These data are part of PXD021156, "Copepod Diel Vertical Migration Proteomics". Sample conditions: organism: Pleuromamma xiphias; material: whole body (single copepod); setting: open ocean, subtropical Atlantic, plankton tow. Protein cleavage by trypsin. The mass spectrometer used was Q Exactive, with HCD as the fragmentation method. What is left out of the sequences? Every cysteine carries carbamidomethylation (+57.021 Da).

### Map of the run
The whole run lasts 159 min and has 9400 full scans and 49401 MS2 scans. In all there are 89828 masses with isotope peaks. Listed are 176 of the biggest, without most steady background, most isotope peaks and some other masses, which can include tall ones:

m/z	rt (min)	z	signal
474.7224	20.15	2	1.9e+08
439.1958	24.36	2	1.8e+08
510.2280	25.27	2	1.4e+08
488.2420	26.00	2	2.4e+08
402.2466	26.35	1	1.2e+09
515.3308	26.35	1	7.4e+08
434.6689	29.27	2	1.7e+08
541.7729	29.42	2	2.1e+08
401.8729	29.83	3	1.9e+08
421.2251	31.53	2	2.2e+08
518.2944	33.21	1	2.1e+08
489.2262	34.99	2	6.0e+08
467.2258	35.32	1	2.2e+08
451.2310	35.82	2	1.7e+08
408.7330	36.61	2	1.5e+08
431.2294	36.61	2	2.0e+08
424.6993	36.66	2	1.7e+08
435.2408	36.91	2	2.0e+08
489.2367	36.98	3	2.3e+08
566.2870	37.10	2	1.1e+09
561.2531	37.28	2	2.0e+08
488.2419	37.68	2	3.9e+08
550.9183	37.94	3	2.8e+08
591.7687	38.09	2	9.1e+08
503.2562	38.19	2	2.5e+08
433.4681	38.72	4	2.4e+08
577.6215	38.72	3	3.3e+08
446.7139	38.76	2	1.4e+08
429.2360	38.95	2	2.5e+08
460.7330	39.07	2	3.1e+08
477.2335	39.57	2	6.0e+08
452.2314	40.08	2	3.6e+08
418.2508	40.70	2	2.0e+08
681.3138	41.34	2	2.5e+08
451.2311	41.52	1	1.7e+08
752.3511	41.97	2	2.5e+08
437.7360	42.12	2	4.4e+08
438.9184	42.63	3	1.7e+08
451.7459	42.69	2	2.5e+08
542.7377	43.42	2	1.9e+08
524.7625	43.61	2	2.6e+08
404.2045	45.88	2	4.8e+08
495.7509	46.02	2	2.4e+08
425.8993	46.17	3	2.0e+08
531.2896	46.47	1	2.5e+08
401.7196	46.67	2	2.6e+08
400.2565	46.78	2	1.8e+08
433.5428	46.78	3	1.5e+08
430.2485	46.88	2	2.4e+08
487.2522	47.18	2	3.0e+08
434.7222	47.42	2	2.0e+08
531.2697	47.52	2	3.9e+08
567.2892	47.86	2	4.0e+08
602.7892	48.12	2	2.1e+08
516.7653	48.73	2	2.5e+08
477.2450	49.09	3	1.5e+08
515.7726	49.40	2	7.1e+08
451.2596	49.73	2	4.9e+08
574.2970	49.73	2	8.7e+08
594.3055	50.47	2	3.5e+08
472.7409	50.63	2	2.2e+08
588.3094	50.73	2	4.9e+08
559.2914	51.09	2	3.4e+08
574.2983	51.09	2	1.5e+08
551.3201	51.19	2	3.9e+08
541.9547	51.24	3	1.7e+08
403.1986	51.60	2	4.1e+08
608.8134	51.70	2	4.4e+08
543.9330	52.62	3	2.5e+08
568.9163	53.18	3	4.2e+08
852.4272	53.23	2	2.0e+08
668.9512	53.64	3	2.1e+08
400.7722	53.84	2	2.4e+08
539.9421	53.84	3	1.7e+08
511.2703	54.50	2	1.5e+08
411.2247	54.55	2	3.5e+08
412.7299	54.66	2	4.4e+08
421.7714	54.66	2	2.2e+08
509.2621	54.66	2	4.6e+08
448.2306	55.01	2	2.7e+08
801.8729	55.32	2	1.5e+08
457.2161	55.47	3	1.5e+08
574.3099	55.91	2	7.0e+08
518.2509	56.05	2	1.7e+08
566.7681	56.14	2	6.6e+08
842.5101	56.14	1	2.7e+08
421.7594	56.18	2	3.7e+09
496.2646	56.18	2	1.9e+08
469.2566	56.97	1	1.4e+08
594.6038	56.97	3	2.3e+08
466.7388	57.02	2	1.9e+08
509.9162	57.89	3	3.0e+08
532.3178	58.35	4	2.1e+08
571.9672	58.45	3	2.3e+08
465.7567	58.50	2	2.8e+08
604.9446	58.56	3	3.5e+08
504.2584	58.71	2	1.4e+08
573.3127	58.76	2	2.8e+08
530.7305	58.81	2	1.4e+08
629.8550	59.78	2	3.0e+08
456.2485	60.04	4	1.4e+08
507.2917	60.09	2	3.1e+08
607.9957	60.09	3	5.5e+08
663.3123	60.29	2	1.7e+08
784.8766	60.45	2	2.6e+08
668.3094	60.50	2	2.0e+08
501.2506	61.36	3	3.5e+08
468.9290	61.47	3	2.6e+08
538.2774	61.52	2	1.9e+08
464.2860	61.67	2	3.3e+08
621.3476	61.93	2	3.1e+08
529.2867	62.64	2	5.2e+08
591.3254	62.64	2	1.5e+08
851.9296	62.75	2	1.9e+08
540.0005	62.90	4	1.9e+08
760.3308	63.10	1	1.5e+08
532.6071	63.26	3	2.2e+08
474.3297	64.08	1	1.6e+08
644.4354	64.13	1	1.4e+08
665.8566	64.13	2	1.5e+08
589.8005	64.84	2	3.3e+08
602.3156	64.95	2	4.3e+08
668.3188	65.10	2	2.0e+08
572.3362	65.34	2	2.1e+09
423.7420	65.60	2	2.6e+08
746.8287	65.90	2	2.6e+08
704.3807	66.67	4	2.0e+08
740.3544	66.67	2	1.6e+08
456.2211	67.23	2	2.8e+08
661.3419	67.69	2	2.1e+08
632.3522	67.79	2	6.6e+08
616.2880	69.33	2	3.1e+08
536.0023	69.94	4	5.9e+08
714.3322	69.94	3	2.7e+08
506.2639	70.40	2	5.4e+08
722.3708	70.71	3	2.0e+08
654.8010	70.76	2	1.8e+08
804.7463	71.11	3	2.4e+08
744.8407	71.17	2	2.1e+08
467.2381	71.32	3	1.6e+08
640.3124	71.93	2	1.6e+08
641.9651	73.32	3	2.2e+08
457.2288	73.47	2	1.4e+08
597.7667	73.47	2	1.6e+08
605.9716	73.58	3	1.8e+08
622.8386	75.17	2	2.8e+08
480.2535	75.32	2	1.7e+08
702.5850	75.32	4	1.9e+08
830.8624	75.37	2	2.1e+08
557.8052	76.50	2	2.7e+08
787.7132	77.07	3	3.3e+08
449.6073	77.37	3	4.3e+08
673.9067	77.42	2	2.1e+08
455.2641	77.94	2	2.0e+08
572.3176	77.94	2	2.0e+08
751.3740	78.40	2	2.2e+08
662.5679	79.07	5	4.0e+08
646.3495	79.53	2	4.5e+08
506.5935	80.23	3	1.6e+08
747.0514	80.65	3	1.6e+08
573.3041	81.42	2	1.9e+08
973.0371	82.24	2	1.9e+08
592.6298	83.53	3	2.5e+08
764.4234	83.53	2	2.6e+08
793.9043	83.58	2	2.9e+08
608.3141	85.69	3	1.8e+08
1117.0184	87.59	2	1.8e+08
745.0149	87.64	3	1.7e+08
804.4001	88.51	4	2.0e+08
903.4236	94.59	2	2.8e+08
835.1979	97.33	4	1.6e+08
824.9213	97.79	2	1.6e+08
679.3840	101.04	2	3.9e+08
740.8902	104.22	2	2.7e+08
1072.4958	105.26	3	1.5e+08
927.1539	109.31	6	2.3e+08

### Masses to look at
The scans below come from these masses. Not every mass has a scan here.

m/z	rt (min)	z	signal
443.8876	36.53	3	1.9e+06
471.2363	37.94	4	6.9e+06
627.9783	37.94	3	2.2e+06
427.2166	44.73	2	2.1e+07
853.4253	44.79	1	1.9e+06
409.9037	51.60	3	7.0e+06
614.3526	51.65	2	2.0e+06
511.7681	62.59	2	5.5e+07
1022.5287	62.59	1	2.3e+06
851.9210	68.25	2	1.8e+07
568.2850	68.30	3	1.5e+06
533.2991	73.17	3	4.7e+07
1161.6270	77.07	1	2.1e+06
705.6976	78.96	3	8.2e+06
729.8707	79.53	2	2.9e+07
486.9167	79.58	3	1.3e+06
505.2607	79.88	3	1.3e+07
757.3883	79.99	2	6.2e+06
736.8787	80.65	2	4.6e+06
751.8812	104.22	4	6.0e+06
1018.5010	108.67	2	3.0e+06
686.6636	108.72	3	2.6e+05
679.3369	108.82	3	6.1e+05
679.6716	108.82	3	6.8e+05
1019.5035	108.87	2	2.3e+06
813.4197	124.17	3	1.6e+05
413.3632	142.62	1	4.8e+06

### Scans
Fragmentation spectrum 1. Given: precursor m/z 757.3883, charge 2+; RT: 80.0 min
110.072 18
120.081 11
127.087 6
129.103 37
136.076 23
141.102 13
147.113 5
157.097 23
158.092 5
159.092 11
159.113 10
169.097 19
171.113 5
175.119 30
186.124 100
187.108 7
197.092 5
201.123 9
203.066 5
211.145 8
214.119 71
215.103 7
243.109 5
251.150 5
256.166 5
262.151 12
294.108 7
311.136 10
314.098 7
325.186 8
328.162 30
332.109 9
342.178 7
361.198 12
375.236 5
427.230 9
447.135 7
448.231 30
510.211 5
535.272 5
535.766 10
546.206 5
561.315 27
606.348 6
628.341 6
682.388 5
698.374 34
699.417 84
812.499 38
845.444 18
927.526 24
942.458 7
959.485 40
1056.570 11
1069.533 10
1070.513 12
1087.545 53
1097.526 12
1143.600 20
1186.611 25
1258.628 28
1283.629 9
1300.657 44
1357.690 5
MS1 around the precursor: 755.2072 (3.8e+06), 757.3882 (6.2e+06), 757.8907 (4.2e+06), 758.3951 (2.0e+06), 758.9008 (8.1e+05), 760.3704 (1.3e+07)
Interpreted peaks: 186.124: a(2), 214.119: b(2), 1087.545: y(8), 1300.657: y(10), 959.485: y(7), 698.374: y(5), 328.162: b(3), 175.119: y(1), 448.231: y(3), 561.315: y(4), 1186.611: y(9), 845.444: y(6), 110.072: imm(H), 1070.513: y(8)-NH3, 361.198: y(2), 159.092: imm(W), 120.081: imm(F), 311.136: b(3)-NH3, 535.766: y(8)-NH3++, 1069.533: y(8)-H2O, 427.230: b(4), 1283.629: y(10)-NH3, 201.123: internal LS, 342.178: internal NVQ, 942.458: y(7)-NH3, 158.092: y(1)-NH3, 197.092: b(2)-NH3, 535.272: y(8)-H2O++, 251.150: internal HL, 243.109: internal QN
Hits:
1. NVNVQNFHLSWR (99%)

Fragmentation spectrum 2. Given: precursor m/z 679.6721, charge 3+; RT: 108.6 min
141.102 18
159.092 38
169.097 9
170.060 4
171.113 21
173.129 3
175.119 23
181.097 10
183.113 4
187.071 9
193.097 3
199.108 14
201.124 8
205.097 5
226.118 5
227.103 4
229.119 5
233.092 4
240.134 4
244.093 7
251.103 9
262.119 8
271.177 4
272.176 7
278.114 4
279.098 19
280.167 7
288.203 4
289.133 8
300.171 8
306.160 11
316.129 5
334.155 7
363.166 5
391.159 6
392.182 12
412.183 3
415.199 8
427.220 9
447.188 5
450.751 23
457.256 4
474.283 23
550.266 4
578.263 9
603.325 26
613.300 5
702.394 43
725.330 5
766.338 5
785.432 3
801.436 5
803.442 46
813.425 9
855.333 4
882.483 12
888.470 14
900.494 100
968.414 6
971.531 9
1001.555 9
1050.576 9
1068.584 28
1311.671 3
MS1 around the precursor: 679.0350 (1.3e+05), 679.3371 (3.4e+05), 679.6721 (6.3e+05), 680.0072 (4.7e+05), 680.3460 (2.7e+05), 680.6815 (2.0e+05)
Interpreted peaks: 900.494: y(7), 803.442: y(6), 702.394: y(5), 159.092: imm(W), 1068.584: y(9), 603.325: y(4), 474.283: y(3), 175.119: y(1), 450.751: y(7)++, 171.113: internal PT-CO, 279.098: b(2), 141.102: internal PA-CO, 199.108: internal PT, 882.483: y(7)-H2O, 392.182: b(3), 306.160: internal WF-CO, 181.097: internal PT-H2O, 1050.576: y(9)-H2O, 169.097: internal PA, 427.220: internal PTVE, 187.071: internal GE, 971.531: y(8), 578.263: b(4), 251.103: a(2), 300.171: internal LW, 201.124: internal TV, 415.199: internal DLW, 262.119: internal FGG, 244.093: internal GGE, 272.176: internal LW-CO, 334.155: internal WF, 391.159: internal FGGE, 968.414: b(8), 316.129: internal EW, 725.330: b(5), 229.119: internal DL, 613.300: internal PTVEW, 205.097: internal FG, 457.256: y(3)-NH3, 288.203: y(2), 550.266: a(4), 227.103: internal EP, 271.177: y(2)-NH3, 183.113: internal TV-H2O, 1311.671: y(12), 785.432: y(6)-H2O, 173.129: internal TV-CO
Hits:
1. YDLWFGGEPAPTVEWLR as its M+1 isotope (99%)

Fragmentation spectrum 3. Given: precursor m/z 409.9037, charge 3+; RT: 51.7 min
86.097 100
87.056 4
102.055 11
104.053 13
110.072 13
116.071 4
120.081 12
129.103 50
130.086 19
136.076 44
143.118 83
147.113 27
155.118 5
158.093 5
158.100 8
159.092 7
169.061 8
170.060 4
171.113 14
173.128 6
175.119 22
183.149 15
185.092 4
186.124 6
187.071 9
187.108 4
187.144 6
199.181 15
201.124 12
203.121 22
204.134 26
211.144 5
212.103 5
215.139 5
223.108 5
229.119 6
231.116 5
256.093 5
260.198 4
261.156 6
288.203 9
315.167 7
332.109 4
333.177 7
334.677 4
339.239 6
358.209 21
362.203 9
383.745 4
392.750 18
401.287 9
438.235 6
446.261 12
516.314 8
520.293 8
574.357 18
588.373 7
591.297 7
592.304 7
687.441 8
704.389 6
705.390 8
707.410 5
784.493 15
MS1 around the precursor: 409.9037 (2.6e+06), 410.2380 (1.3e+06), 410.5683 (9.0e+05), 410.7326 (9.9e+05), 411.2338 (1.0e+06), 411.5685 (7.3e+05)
Interpreted peaks: 86.097: imm(L/I), 143.118: a(2), 129.103: y(1)-H2O, 147.113: y(1), 204.134: y(2), 130.086: y(1)-NH3, 392.750: y(7)++, 574.357: y(5), 183.149: internal PI-CO, 784.493: y(7), 171.113: b(2), 446.261: y(4), 201.124: internal VE-CO, 102.055: imm(E), 187.071: internal EG, 520.293: y(10)-H2O++, 687.441: y(6), 169.061: internal EG-H2O, 315.167: y(3)-H2O, 333.177: y(3), 186.124: y(2)-H2O, 339.239: internal PIK, 229.119: internal VE, 211.144: internal PI, 187.108: y(2)-NH3, 185.092: internal SP, 383.745: y(7)-H2O++
Hits:
1. AVEGSPIKLEGK (99%)

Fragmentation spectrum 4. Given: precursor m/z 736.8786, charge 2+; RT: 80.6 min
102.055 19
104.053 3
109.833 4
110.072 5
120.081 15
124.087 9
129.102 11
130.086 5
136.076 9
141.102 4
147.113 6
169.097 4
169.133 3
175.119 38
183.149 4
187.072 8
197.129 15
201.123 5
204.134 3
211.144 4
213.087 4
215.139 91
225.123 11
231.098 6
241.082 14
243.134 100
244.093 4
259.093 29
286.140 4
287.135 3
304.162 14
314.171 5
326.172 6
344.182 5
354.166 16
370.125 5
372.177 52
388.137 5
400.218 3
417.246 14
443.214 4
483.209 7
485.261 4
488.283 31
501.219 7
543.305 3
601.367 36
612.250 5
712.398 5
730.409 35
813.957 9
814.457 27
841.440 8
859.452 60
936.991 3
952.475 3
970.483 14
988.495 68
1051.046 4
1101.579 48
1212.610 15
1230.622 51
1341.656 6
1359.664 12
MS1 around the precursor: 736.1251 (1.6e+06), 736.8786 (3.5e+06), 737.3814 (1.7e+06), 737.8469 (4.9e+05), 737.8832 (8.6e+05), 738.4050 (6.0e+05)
Interpreted peaks: none
Hits: no confident match

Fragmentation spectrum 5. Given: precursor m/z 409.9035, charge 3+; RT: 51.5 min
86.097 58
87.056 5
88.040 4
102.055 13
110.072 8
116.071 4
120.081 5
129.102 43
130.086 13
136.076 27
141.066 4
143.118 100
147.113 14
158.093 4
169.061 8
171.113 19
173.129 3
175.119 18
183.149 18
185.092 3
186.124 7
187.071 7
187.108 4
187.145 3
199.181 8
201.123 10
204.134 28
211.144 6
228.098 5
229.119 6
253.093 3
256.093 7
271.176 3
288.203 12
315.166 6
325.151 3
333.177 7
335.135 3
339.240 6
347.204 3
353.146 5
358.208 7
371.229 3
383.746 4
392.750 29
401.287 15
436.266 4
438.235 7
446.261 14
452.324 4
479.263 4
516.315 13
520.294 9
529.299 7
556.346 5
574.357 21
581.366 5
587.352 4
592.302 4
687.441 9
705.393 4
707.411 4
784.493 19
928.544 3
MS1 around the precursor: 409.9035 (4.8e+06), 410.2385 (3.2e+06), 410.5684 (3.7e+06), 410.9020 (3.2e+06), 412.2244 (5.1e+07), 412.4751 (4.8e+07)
Same precursor as scan 3 and at about the same time. Shared peaks include scan 3's y(1), y(2), y(3), y(4), y(5), y(6), y(7) and y(7)++.
Interpreted peaks: 143.118: a(2), 86.097: imm(L/I), 129.102: y(1)-H2O, 392.750: y(7)++, 204.134: y(2), 574.357: y(5), 171.113: b(2), 784.493: y(7), 183.149: internal PI-CO, 446.261: y(4), 147.113: y(1), 130.086: y(1)-NH3, 102.055: imm(E), 201.123: internal VE-CO, 520.294: y(10)-H2O++, 687.441: y(6), 169.061: internal EG-H2O, 186.124: y(2)-H2O, 333.177: y(3), 187.071: internal EG, 529.299: y(10)++, 229.119: internal VE, 211.144: internal PI, 315.166: y(3)-H2O, 339.240: internal PIK, 581.366: internal PIKLE, 556.346: y(5)-H2O, 187.108: y(2)-NH3, 452.324: internal PIKL, 383.746: y(7)-H2O++, 436.266: y(8)++, 185.092: internal SP, 928.544: y(9), 371.229: internal KLE
Hits:
1. AVEGSPIKLEGK (99%)

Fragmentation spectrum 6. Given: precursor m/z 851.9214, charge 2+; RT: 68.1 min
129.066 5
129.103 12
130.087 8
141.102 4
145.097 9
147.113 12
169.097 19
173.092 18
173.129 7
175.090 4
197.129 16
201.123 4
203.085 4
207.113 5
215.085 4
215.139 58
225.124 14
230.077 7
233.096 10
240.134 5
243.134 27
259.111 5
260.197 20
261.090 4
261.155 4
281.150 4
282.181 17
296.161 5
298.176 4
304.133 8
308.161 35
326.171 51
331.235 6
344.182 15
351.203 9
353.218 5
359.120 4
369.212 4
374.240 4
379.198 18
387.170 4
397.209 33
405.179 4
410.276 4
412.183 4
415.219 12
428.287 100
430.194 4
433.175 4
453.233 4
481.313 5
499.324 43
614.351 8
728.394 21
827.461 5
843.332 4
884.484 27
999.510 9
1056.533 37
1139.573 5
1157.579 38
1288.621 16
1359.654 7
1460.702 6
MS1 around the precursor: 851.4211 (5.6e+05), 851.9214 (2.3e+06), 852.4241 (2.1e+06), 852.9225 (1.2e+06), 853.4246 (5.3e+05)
Interpreted peaks: 428.287: y(4), 215.139: a(2), 326.171: b(3)-H2O, 499.324: y(5), 1157.579: y(12), 1056.533: y(11), 397.209: b(4)-H2O, 884.484: y(9), 243.134: b(2), 728.394: y(7), 260.197: y(2), 169.097: internal AP, 173.092: internal TA, 282.181: internal PAL, 1288.621: y(13), 344.182: b(3), 225.124: b(2)-H2O, 129.103: y(1)-H2O, 415.219: b(4), 147.113: y(1), 233.096: internal MT, 145.097: internal TA-CO, 999.510: y(10), 614.351: y(6), 304.133: internal TAM, 130.087: y(1)-NH3, 1359.654: y(14), 173.129: internal VT-CO, 230.077: internal ND, 331.235: y(3), 1460.702: y(15), 1139.573: y(12)-H2O, 827.461: y(8), 240.134: internal APA, 353.218: internal APAL, 410.276: y(4)-H2O, 405.179: internal TAMT, 141.102: internal AP-CO, 175.090: internal AM-CO, 203.085: internal AM, 201.123: internal VT, 215.085: internal MT-H2O
Hits:
1. E(+14.02)VTAMTGDGVNDAPALK (90%)

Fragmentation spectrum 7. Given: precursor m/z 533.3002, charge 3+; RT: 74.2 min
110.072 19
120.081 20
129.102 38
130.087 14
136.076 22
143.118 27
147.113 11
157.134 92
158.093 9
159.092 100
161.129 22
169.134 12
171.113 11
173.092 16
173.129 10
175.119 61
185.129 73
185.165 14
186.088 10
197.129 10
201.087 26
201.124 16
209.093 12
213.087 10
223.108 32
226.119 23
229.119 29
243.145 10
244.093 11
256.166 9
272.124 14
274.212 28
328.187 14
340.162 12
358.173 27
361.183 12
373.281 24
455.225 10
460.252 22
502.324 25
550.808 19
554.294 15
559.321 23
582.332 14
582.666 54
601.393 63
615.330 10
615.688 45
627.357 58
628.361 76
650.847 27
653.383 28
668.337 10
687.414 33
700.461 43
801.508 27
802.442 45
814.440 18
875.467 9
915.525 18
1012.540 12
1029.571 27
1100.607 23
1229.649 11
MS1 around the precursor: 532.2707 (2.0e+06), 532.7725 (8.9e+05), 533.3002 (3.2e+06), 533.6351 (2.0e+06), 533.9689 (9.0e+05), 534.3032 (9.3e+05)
Interpreted peaks: 157.134: a(2), 185.129: b(2), 175.119: y(1), 802.442: y(7), 687.414: y(6), 358.173: y(3)-NH3, 650.847: y(12)++, 1029.571: y(9), 559.321: y(5), 1100.607: y(10), 550.808: y(10)++, 915.525: y(8), 272.124: internal AEA, 1012.540: y(9)-NH3, 1229.649: y(11), 615.330: y(11)++, 158.093: y(1)-NH3, 256.166: internal AIA
Hits:
1. IAIAEANIDKALAER (90%)

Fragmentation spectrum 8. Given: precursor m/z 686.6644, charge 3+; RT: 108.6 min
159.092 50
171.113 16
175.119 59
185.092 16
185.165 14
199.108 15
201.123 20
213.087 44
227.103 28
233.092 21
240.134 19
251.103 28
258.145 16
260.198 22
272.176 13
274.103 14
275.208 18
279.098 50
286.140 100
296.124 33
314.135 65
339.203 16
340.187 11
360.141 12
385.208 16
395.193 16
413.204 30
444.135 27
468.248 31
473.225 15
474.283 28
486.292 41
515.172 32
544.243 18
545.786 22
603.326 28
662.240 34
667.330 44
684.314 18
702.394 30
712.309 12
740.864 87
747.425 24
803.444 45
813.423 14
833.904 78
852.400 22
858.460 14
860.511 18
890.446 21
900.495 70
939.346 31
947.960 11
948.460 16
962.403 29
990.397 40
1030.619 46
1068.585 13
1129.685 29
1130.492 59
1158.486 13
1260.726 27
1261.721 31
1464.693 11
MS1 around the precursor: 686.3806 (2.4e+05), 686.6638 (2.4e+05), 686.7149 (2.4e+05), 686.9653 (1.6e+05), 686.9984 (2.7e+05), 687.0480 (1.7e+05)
Interpreted peaks: 740.864: y(13)++, 833.904: y(14)++, 900.495: y(7), 175.119: y(1), 1130.492: a(10), 279.098: b(2), 159.092: imm(W), 803.444: y(6), 667.330: y(12)++, 990.397: b(8), 702.394: y(5), 962.403: a(8), 474.283: y(3), 251.103: a(2), 603.326: y(4), 890.446: y(15)++, 948.460: y(16)++ isotope, 1158.486: b(10), 1068.585: y(9), 947.960: y(16)++
Hits:
1. YDLWFGGEPAPTVEWLR and a sodium ion in place of a proton (+21.982 Da), position not fixed by the fragments (90%)

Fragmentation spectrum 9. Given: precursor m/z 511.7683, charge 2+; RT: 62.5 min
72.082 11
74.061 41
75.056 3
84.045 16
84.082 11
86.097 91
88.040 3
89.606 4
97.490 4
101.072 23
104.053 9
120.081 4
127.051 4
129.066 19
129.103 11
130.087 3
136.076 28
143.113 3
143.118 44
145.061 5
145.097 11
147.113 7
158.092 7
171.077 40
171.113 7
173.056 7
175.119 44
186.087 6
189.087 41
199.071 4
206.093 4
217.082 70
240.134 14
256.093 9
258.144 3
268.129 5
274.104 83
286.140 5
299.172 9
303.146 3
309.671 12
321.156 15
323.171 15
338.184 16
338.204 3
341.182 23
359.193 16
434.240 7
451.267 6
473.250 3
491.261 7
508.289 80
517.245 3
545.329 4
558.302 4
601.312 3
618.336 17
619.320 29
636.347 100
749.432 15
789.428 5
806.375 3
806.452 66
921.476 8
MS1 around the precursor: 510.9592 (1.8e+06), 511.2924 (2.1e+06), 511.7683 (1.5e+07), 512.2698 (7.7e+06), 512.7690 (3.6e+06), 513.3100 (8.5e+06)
Interpreted peaks: 636.347: y(5), 86.097: imm(L/I), 274.104: b(3), 508.289: y(4), 217.082: b(2), 806.452: y(7), 175.119: y(1), 143.118: internal GI-CO, 74.061: a(1), 189.087: a(2), 619.320: y(5)-NH3, 136.076: imm(Y), 101.072: imm(Q), 84.045: imm(Q-NH3), 338.184: y(2), 749.432: y(6), 321.156: y(2)-NH3, 256.093: b(3)-H2O, 299.172: internal GIQ, 921.476: y(8), 171.113: internal GI, 491.261: y(4)-NH3, 173.056: internal DG, 434.240: y(3)-NH3, 158.092: y(1)-NH3, 186.087: internal QG, 451.267: y(3), 286.140: internal DGI, 789.428: y(7)-NH3, 145.061: internal DG-CO, 199.071: b(2)-H2O, 88.040: imm(D)
Hits:
1. TDGIQGLYR (99%)

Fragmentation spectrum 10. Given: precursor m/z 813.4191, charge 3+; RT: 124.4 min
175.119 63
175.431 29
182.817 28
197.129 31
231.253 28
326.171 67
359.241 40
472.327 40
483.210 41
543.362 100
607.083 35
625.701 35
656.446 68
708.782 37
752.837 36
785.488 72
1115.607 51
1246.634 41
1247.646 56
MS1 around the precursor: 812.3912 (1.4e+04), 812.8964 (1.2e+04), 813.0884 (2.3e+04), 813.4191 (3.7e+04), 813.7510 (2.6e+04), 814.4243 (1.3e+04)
Interpreted peaks: 543.362: y(5), 785.488: y(7), 656.446: y(6), 326.171: internal PLD, 175.119: y(1), 1115.607: y(10), 359.241: y(3), 472.327: y(4)
Hits:
1. GSTPLDVAYSSLMDNTELALALR as its M+1 isotope (90%)

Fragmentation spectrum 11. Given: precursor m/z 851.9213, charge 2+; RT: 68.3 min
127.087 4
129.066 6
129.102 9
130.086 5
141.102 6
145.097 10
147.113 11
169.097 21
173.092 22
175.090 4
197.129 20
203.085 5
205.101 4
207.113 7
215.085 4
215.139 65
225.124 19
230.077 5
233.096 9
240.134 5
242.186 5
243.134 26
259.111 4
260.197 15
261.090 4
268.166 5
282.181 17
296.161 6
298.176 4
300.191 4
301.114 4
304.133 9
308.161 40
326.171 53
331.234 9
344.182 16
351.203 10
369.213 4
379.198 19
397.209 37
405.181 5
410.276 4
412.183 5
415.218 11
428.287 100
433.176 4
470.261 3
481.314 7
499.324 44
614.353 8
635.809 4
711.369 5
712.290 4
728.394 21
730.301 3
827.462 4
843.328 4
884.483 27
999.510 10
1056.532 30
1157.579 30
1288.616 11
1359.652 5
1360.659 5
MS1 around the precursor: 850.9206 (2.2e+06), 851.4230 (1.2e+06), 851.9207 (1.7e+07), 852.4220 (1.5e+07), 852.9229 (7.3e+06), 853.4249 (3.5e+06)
The same precursor as scan 6 and at about the same time. Shared peaks include that scan's y(7), y(8), y(9), y(10), y(11), y(12), y(13) and y(14).
Interpreted peaks: 428.287: y(4), 215.139: a(2), 326.171: b(3)-H2O, 499.324: y(5), 397.209: b(4)-H2O, 1157.579: y(12), 1056.532: y(11), 884.483: y(9), 243.134: b(2), 173.092: internal TA, 728.394: y(7), 169.097: internal AP, 225.124: b(2)-H2O, 282.181: internal PAL, 344.182: b(3), 260.197: y(2), 147.113: y(1), 415.218: b(4), 1288.616: y(13), 999.510: y(10), 145.097: internal TA-CO, 233.096: internal MT, 129.102: y(1)-H2O, 304.133: internal TAM, 331.234: y(3), 614.353: y(6), 141.102: internal AP-CO, 1360.659: y(14) isotope, 230.077: internal ND, 240.134: internal APA, 130.086: y(1)-NH3, 242.186: y(2)-H2O, 405.181: internal TAMT, 711.369: y(7)-NH3, 1359.652: y(14), 203.085: internal AM, 301.114: internal NDA, 827.462: y(8), 205.101: internal MT-CO, 215.085: internal MT-H2O, 410.276: y(4)-H2O, 635.809: y(13)-H2O++, 175.090: internal AM-CO
Hits:
1. E(+14.02)VTAMTGDGVNDAPALK (90%)

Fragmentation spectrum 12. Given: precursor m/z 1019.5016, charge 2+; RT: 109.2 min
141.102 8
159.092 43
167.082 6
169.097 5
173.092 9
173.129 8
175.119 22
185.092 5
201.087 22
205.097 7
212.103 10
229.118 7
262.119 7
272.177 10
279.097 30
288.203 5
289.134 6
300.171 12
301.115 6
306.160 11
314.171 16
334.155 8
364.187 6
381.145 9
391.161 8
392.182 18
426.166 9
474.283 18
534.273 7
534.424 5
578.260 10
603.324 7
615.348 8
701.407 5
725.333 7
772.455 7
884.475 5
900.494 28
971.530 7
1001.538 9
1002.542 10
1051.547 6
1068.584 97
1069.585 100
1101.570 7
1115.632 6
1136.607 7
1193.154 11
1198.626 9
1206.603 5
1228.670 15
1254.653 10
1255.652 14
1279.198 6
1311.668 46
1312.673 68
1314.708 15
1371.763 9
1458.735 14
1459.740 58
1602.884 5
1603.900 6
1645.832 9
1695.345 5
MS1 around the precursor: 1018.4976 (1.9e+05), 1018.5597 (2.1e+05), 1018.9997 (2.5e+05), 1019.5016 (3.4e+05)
Interpreted peaks: 1069.585: y(9) isotope, 1068.584: y(9), 1312.673: y(12) isotope, 1459.740: y(13) isotope, 1311.668: y(12), 159.092: imm(W), 279.097: b(2), 900.494: y(7), 175.119: y(1), 474.283: y(3), 392.182: b(3), 1458.735: y(13), 1255.652: y(11) isotope, 1254.653: y(11), 578.260: b(4), 391.161: internal FGGE, 725.333: b(5), 971.530: y(8), 262.119: internal FGG, 603.324: y(4), 364.187: a(3), 288.203: y(2)
Hits:
1. YDLWFGGEPAPTVEWLR as its M+2 isotope (99%)

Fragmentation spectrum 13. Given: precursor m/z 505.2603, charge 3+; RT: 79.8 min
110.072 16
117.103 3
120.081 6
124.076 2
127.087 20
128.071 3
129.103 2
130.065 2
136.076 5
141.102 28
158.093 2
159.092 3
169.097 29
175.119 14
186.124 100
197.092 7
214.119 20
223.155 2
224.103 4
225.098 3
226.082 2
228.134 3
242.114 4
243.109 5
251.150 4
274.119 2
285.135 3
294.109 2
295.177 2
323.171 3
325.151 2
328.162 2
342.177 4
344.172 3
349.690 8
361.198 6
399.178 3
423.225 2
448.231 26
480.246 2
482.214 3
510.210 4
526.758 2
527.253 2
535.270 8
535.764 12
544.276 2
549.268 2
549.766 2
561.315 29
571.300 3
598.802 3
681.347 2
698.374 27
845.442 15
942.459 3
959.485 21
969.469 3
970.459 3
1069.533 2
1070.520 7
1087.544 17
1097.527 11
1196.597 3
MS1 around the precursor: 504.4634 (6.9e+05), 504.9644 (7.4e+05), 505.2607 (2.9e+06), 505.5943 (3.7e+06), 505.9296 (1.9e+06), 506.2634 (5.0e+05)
The same neutral mass as scan 1, at another charge and at about the same time. The peaks in common include that scan's y(1), y(2), y(3), y(4), y(5), y(6), y(7) and y(8).
Interpreted peaks: 186.124: a(2), 561.315: y(4), 698.374: y(5), 448.231: y(3), 959.485: y(7), 214.119: b(2), 1087.544: y(8), 110.072: imm(H), 845.442: y(6), 175.119: y(1), 535.764: y(8)-NH3++, 349.690: y(5)++, 535.270: y(8)-H2O++, 197.092: b(2)-NH3, 1070.520: y(8)-NH3, 120.081: imm(F), 361.198: y(2), 243.109: internal QN, 251.150: internal HL, 342.177: internal NVQ, 399.178: internal NFH, 159.092: imm(W), 942.459: y(7)-NH3, 228.134: internal VQ, 285.135: internal FH, 344.172: y(2)-NH3, 423.225: y(6)++, 1069.533: y(8)-H2O, 328.162: b(3), 480.246: y(7)++, 274.119: internal SW, 223.155: internal HL-CO, 158.093: y(1)-NH3, 544.276: y(8)++, 681.347: y(5)-NH3
Hits:
1. NVNVQNFHLSWR (99%)

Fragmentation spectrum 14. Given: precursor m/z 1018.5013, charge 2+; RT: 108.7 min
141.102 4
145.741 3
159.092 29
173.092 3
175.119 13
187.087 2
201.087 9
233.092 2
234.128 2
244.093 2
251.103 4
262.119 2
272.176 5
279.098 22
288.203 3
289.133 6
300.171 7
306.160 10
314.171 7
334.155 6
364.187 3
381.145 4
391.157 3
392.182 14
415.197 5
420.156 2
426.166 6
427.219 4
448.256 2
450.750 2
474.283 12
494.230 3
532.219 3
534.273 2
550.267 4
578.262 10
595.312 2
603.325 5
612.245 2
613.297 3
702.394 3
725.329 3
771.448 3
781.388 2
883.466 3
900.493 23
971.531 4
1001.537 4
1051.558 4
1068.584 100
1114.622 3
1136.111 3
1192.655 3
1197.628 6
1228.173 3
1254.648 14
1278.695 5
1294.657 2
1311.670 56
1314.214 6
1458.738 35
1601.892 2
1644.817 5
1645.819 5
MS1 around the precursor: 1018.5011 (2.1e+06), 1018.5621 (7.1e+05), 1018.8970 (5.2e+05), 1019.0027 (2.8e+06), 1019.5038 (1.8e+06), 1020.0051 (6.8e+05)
Compared with scan 8, the neutral mass is about 21.98 Da lighter. Recurring here: scan 8's b(2), y(1), y(3), y(4), y(5), y(7) and y(9).
Interpreted peaks: 1068.584: y(9), 1311.670: y(12), 1458.738: y(13), 159.092: imm(W), 900.493: y(7), 279.098: b(2), 1254.648: y(11), 392.182: b(3), 175.119: y(1), 474.283: y(3), 306.160: internal WF-CO, 578.262: b(4), 300.171: internal LW, 334.155: internal WF, 1197.628: y(10), 1645.819: y(14) isotope, 603.325: y(4), 272.176: internal LW-CO, 415.197: internal DLW, 1644.817: y(14), 971.531: y(8), 427.219: internal PTVE, 1051.558: y(9)-NH3, 550.267: a(4), 251.103: a(2), 725.329: b(5), 288.203: y(2), 883.466: y(7)-NH3, 613.297: internal PTVEW, 702.394: y(5), 364.187: a(3), 595.312: internal PAPTVE, 244.093: internal GGE, 262.119: internal FGG
Hits:
1. YDLWFGGEPAPTVEWLR (99%)

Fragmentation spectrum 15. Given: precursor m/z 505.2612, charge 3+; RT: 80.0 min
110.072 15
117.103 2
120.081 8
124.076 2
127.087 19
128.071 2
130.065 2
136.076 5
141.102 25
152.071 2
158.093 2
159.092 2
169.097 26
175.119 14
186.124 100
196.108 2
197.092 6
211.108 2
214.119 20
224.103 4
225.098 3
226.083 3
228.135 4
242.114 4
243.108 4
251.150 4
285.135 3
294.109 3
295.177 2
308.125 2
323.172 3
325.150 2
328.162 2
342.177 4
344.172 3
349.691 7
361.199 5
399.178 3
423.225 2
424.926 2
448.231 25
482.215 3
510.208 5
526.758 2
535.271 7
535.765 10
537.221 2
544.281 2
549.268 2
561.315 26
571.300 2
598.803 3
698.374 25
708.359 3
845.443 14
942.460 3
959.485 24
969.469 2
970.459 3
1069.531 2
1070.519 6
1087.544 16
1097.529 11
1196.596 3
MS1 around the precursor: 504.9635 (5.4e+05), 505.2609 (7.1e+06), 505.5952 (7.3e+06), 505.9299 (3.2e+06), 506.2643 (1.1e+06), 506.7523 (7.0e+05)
The same neutral mass as scan 1, at another charge and at about the same time. The peaks in common include that scan's y(1), y(2), y(3), y(4), y(5), y(6), y(7) and y(8).
Interpreted peaks: 186.124: a(2), 561.315: y(4), 698.374: y(5), 448.231: y(3), 959.485: y(7), 214.119: b(2), 1087.544: y(8), 110.072: imm(H), 845.443: y(6), 175.119: y(1), 535.765: y(8)-NH3++, 120.081: imm(F), 349.691: y(5)++, 535.271: y(8)-H2O++, 197.092: b(2)-NH3, 1070.519: y(8)-NH3, 361.199: y(2), 251.150: internal HL, 243.108: internal QN, 342.177: internal NVQ, 228.135: internal VQ, 399.178: internal NFH, 942.460: y(7)-NH3, 344.172: y(2)-NH3, 285.135: internal FH, 158.093: y(1)-NH3, 1069.531: y(8)-H2O, 423.225: y(6)++, 159.092: imm(W), 196.108: b(2)-H2O, 328.162: b(3), 544.281: y(8)++
Hits:
1. NVNVQNFHLSWR (99%)

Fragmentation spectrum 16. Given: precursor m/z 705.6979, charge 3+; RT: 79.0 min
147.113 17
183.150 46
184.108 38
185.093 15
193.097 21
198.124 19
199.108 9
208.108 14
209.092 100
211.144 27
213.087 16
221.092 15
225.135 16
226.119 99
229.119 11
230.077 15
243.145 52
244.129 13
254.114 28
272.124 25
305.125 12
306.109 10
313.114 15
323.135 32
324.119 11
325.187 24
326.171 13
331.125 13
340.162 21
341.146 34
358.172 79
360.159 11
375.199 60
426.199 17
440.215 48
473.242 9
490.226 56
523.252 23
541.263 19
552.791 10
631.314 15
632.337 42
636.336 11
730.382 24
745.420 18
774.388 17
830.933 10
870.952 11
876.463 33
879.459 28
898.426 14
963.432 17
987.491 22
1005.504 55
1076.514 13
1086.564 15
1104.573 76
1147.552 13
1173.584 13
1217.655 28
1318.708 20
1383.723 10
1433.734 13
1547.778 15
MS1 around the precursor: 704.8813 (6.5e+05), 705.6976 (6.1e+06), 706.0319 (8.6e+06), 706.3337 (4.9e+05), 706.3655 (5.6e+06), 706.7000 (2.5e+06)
Interpreted peaks: 226.119: b(2)-NH3, 358.172: b(3), 243.145: b(2), 440.215: internal DPLN, 341.146: b(3)-NH3, 325.187: internal PLN, 987.491: y(9)-NH3, 340.162: b(3)-H2O, 541.263: internal PLNDT, 147.113: y(1), 225.135: b(2)-H2O, 631.314: y(6)-NH3, 313.114: internal NDT-H2O, 898.426: b(8), 331.125: internal NDT, 326.171: internal DPL, 244.129: y(2)-NH3
Hits:
1. NKDPLNDTVIDQIKN(+0.98)GSNK as its M+1 isotope (45%)
2. NKDPLNDTVIDQIKNGSN(+0.98)K as its M+1 isotope (10%)

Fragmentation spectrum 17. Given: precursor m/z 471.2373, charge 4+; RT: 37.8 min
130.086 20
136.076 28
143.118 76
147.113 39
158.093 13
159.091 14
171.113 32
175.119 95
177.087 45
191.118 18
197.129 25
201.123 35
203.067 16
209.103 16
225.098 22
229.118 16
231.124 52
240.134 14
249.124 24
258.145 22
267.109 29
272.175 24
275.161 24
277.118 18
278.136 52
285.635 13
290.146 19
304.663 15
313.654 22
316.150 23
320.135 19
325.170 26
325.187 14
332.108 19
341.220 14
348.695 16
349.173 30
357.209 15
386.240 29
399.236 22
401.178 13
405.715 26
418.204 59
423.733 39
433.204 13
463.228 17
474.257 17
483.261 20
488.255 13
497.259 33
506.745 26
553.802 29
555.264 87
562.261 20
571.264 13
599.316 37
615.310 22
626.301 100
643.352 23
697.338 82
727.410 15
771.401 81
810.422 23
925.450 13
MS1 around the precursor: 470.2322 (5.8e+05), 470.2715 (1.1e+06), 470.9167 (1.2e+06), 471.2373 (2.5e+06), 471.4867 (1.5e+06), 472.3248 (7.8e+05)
Interpreted peaks: 626.301: y(5), 175.119: y(1), 555.264: y(4), 697.338: y(6), 418.204: y(3), 278.136: y(4)++, 349.173: y(6)++, 405.715: y(7)++, 506.745: y(9)++, 316.150: internal SDL, 810.422: y(7), 313.654: y(5)++, 562.261: y(10)-H2O++, 332.108: internal ESD, 290.146: y(2), 463.228: y(8)++, 925.450: y(8), 571.264: y(10)++, 401.178: y(3)-NH3, 158.093: y(1)-NH3
Hits:
1. KKHEAFESDLAAHQDR (99%)

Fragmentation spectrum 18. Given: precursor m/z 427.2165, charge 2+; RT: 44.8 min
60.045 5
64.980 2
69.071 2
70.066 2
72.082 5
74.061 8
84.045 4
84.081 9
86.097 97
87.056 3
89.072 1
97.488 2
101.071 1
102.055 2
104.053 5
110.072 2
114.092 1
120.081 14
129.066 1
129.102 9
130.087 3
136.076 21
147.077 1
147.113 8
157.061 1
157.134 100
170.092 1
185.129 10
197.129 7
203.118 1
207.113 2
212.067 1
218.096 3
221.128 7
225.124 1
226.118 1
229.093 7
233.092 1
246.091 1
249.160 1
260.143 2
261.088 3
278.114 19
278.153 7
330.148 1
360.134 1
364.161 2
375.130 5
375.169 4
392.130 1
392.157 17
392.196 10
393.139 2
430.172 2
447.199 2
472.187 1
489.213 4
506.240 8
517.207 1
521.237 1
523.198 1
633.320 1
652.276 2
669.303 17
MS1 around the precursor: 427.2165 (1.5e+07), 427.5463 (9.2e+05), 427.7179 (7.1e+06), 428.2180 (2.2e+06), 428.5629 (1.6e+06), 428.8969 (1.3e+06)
Interpreted peaks: 157.134: a(2), 86.097: imm(L/I), 136.076: imm(Y), 278.114: internal YN, 392.157: internal YNN, 669.303: y(5), 392.196: y(3), 185.129: b(2), 84.081: imm(K-NH3), 129.102: y(1)-H2O, 147.113: y(1), 506.240: y(4), 229.093: internal NN, 278.153: y(2), 104.053: imm(M), 375.169: y(3)-NH3, 489.213: y(4)-NH3, 130.087: y(1)-NH3, 87.056: imm(N), 218.096: internal NM-CO, 652.276: y(5)-NH3, 260.143: y(2)-H2O, 246.091: internal NM, 360.134: internal NNM, 523.198: internal YNNM
Hits:
1. AIYNNMK (85%)

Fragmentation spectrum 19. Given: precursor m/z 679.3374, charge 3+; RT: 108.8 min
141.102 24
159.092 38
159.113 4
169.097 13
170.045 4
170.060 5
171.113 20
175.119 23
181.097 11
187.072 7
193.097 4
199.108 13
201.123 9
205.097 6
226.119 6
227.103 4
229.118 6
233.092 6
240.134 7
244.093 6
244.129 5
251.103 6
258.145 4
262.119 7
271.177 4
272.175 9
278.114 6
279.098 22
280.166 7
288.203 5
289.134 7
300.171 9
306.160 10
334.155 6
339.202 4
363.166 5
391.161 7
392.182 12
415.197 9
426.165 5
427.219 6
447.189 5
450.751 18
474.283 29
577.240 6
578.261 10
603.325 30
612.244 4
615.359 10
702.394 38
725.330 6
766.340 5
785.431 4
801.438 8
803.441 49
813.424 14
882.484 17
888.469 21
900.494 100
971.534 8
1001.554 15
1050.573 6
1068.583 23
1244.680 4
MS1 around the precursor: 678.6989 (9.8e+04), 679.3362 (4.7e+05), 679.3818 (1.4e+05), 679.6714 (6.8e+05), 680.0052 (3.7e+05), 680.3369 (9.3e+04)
The same neutral mass as scan 14, at another charge and at about the same time. The peaks in common include scan 14's y(1), y(2), y(3), y(4), y(5), y(7), y(8) and y(9).
Interpreted peaks: 900.494: y(7), 803.441: y(6), 702.394: y(5), 159.092: imm(W), 603.325: y(4), 474.283: y(3), 141.102: internal PA-CO, 175.119: y(1), 1068.583: y(9), 279.098: b(2), 171.113: internal PT-CO, 450.751: y(7)++, 882.484: y(7)-H2O, 199.108: internal PT, 169.097: internal PA, 392.182: b(3), 181.097: internal PT-H2O, 578.261: b(4), 306.160: internal WF-CO, 272.175: internal LW-CO, 300.171: internal LW, 201.123: internal TV, 415.197: internal DLW, 971.534: y(8), 391.161: internal FGGE, 187.072: internal GE, 262.119: internal FGG, 229.118: internal DL, 205.097: internal FG, 251.103: a(2), 427.219: internal PTVE, 1050.573: y(9)-H2O, 725.330: b(5), 244.093: internal GGE, 334.155: internal WF, 288.203: y(2), 785.431: y(6)-H2O, 271.177: y(2)-NH3, 227.103: internal EP
Hits:
1. YDLWFGGEPAPTVEWLR (99%)

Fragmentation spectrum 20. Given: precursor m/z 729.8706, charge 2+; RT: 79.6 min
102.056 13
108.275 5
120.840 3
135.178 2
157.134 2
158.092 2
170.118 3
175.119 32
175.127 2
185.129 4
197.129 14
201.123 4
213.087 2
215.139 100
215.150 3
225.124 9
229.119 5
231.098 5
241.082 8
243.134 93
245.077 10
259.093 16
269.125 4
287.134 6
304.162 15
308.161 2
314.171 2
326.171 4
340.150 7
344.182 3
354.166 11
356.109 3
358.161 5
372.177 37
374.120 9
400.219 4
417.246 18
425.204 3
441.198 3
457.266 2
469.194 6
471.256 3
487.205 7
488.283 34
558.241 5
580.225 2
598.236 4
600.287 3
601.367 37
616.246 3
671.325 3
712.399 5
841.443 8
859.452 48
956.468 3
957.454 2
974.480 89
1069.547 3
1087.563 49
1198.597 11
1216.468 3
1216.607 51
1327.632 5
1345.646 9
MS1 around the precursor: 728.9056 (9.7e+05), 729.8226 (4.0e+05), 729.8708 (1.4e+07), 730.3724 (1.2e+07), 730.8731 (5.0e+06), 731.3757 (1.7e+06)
Interpreted peaks: 215.139: a(2), 243.134: b(2), 974.480: y(8), 1216.607: y(10), 1087.563: y(9), 859.452: y(7), 372.177: b(3), 601.367: y(5), 488.283: y(4), 175.119: y(1), 417.246: y(3), 259.093: internal EE, 304.162: y(2), 102.056: imm(E), 1198.597: y(10)-H2O, 354.166: b(3)-H2O, 245.077: internal DE, 374.120: internal DEE, 225.124: b(2)-H2O, 1345.646: y(11), 241.082: internal EE-H2O, 841.443: y(7)-H2O, 487.205: internal EELD, 340.150: internal ELD-H2O, 287.134: y(2)-NH3, 231.098: internal EE-CO, 358.161: internal ELD, 712.399: y(6)-H2O, 1327.632: y(11)-H2O, 229.119: internal LD, 185.129: internal LA, 400.219: y(3)-NH3, 201.123: internal LD-CO, 356.109: internal DEE-H2O, 956.468: y(8)-H2O, 471.256: y(4)-NH3, 1069.547: y(9)-H2O, 600.287: b(5), 344.182: a(3), 957.454: y(8)-NH3, 158.092: y(1)-NH3, 157.134: internal LA-CO, 314.171: internal ELA
Hits:
1. LEELDEELAIER (99%)

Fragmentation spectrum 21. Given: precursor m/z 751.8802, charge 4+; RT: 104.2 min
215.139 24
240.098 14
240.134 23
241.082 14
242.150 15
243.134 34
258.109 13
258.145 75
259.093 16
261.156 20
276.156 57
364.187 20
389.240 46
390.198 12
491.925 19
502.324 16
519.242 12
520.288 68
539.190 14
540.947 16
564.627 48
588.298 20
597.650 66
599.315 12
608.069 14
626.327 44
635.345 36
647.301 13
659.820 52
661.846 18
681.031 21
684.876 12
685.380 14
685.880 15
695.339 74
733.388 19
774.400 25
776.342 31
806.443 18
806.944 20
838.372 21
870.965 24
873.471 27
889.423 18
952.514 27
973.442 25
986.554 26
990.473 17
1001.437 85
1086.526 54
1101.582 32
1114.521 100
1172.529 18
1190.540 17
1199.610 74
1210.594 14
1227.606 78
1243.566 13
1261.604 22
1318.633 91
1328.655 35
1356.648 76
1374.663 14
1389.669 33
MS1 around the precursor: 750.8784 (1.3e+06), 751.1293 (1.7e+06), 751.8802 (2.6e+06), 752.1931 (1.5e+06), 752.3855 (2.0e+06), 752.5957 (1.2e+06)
Interpreted peaks: 258.145: y(2)-H2O, 276.156: y(2), 389.240: y(3), 733.388: y(6), 1210.594: y(10), 240.098: b(3)-NH3
Hits:
1. AGQPENHFAIVHYAGTVSYNLTGWLEK as its M+2 isotope (55%)

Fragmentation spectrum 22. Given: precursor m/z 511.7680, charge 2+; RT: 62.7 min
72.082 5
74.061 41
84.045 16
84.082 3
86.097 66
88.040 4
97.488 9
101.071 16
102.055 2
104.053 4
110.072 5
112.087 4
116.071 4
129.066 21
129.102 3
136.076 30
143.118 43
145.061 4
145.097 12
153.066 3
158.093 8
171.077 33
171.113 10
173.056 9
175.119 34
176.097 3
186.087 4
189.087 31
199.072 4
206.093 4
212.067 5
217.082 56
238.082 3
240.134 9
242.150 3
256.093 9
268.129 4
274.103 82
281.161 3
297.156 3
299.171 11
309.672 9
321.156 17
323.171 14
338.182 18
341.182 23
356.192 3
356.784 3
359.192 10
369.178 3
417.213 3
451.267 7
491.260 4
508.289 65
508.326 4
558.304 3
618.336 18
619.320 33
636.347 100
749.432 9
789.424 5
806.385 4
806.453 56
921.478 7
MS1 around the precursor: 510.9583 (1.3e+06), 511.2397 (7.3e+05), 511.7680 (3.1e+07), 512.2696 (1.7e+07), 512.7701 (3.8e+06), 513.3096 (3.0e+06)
Same precursor as scan 9 and at about the same time. Shared peaks include that scan's y(1), y(2), y(3), y(4), y(5), y(6), y(7) and y(8).
Interpreted peaks: 636.347: y(5), 274.103: b(3), 86.097: imm(L/I), 508.289: y(4), 806.453: y(7), 217.082: b(2), 143.118: internal GI-CO, 74.061: a(1), 175.119: y(1), 619.320: y(5)-NH3, 189.087: a(2), 136.076: imm(Y), 338.182: y(2), 321.156: y(2)-NH3, 101.071: imm(Q), 84.045: imm(Q-NH3), 299.171: internal GIQ, 171.113: internal GI, 749.432: y(6), 173.056: internal DG, 256.093: b(3)-H2O, 158.093: y(1)-NH3, 451.267: y(3), 921.478: y(8), 789.424: y(7)-NH3, 491.260: y(4)-NH3, 88.040: imm(D), 199.072: b(2)-H2O, 145.061: internal DG-CO, 112.087: imm(R-NH3), 186.087: internal QG, 356.192: internal GIQG, 242.150: internal IQ, 369.178: b(4)-H2O
Hits:
1. TDGIQGLYR (99%)

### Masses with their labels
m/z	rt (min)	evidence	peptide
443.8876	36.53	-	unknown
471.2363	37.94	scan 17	KKHEAFESDLAAHQDR
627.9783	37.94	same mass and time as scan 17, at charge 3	KKHEAFESDLAAHQDR
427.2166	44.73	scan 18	AIYNNMK
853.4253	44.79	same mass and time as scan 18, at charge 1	AIYNNMK
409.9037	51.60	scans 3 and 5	AVEGSPIKLEGK
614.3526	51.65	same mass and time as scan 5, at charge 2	AVEGSPIKLEGK
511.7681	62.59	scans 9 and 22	TDGIQGLYR
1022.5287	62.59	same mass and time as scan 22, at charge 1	TDGIQGLYR
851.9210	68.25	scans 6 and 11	E(+14.02)VTAMTGDGVNDAPALK
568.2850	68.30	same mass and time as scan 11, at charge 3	E(+14.02)VTAMTGDGVNDAPALK
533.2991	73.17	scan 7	IAIAEANIDKALAER
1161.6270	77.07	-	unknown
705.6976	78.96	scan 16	NKDPLNDTVIDQIKN(+0.98)GSNK as its M+1 isotope (only a guess)
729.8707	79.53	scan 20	LEELDEELAIER
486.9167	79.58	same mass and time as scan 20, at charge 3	LEELDEELAIER
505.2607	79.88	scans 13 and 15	NVNVQNFHLSWR
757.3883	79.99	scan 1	NVNVQNFHLSWR
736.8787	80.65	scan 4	unknown
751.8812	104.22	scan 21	AGQPENHFAIVHYAGTVSYNLTGWLEK as its M+2 isotope (uncertain)
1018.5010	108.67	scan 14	YDLWFGGEPAPTVEWLR
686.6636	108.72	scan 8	YDLWFGGEPAPTVEWLR plus a sodium ion in place of a proton (+21.982 Da), site not determined
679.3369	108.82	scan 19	YDLWFGGEPAPTVEWLR
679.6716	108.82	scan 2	YDLWFGGEPAPTVEWLR as its M+1 isotope
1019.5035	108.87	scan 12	YDLWFGGEPAPTVEWLR as its M+2 isotope
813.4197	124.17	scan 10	GSTPLDVAYSSLMDNTELALALR as its M+1 isotope
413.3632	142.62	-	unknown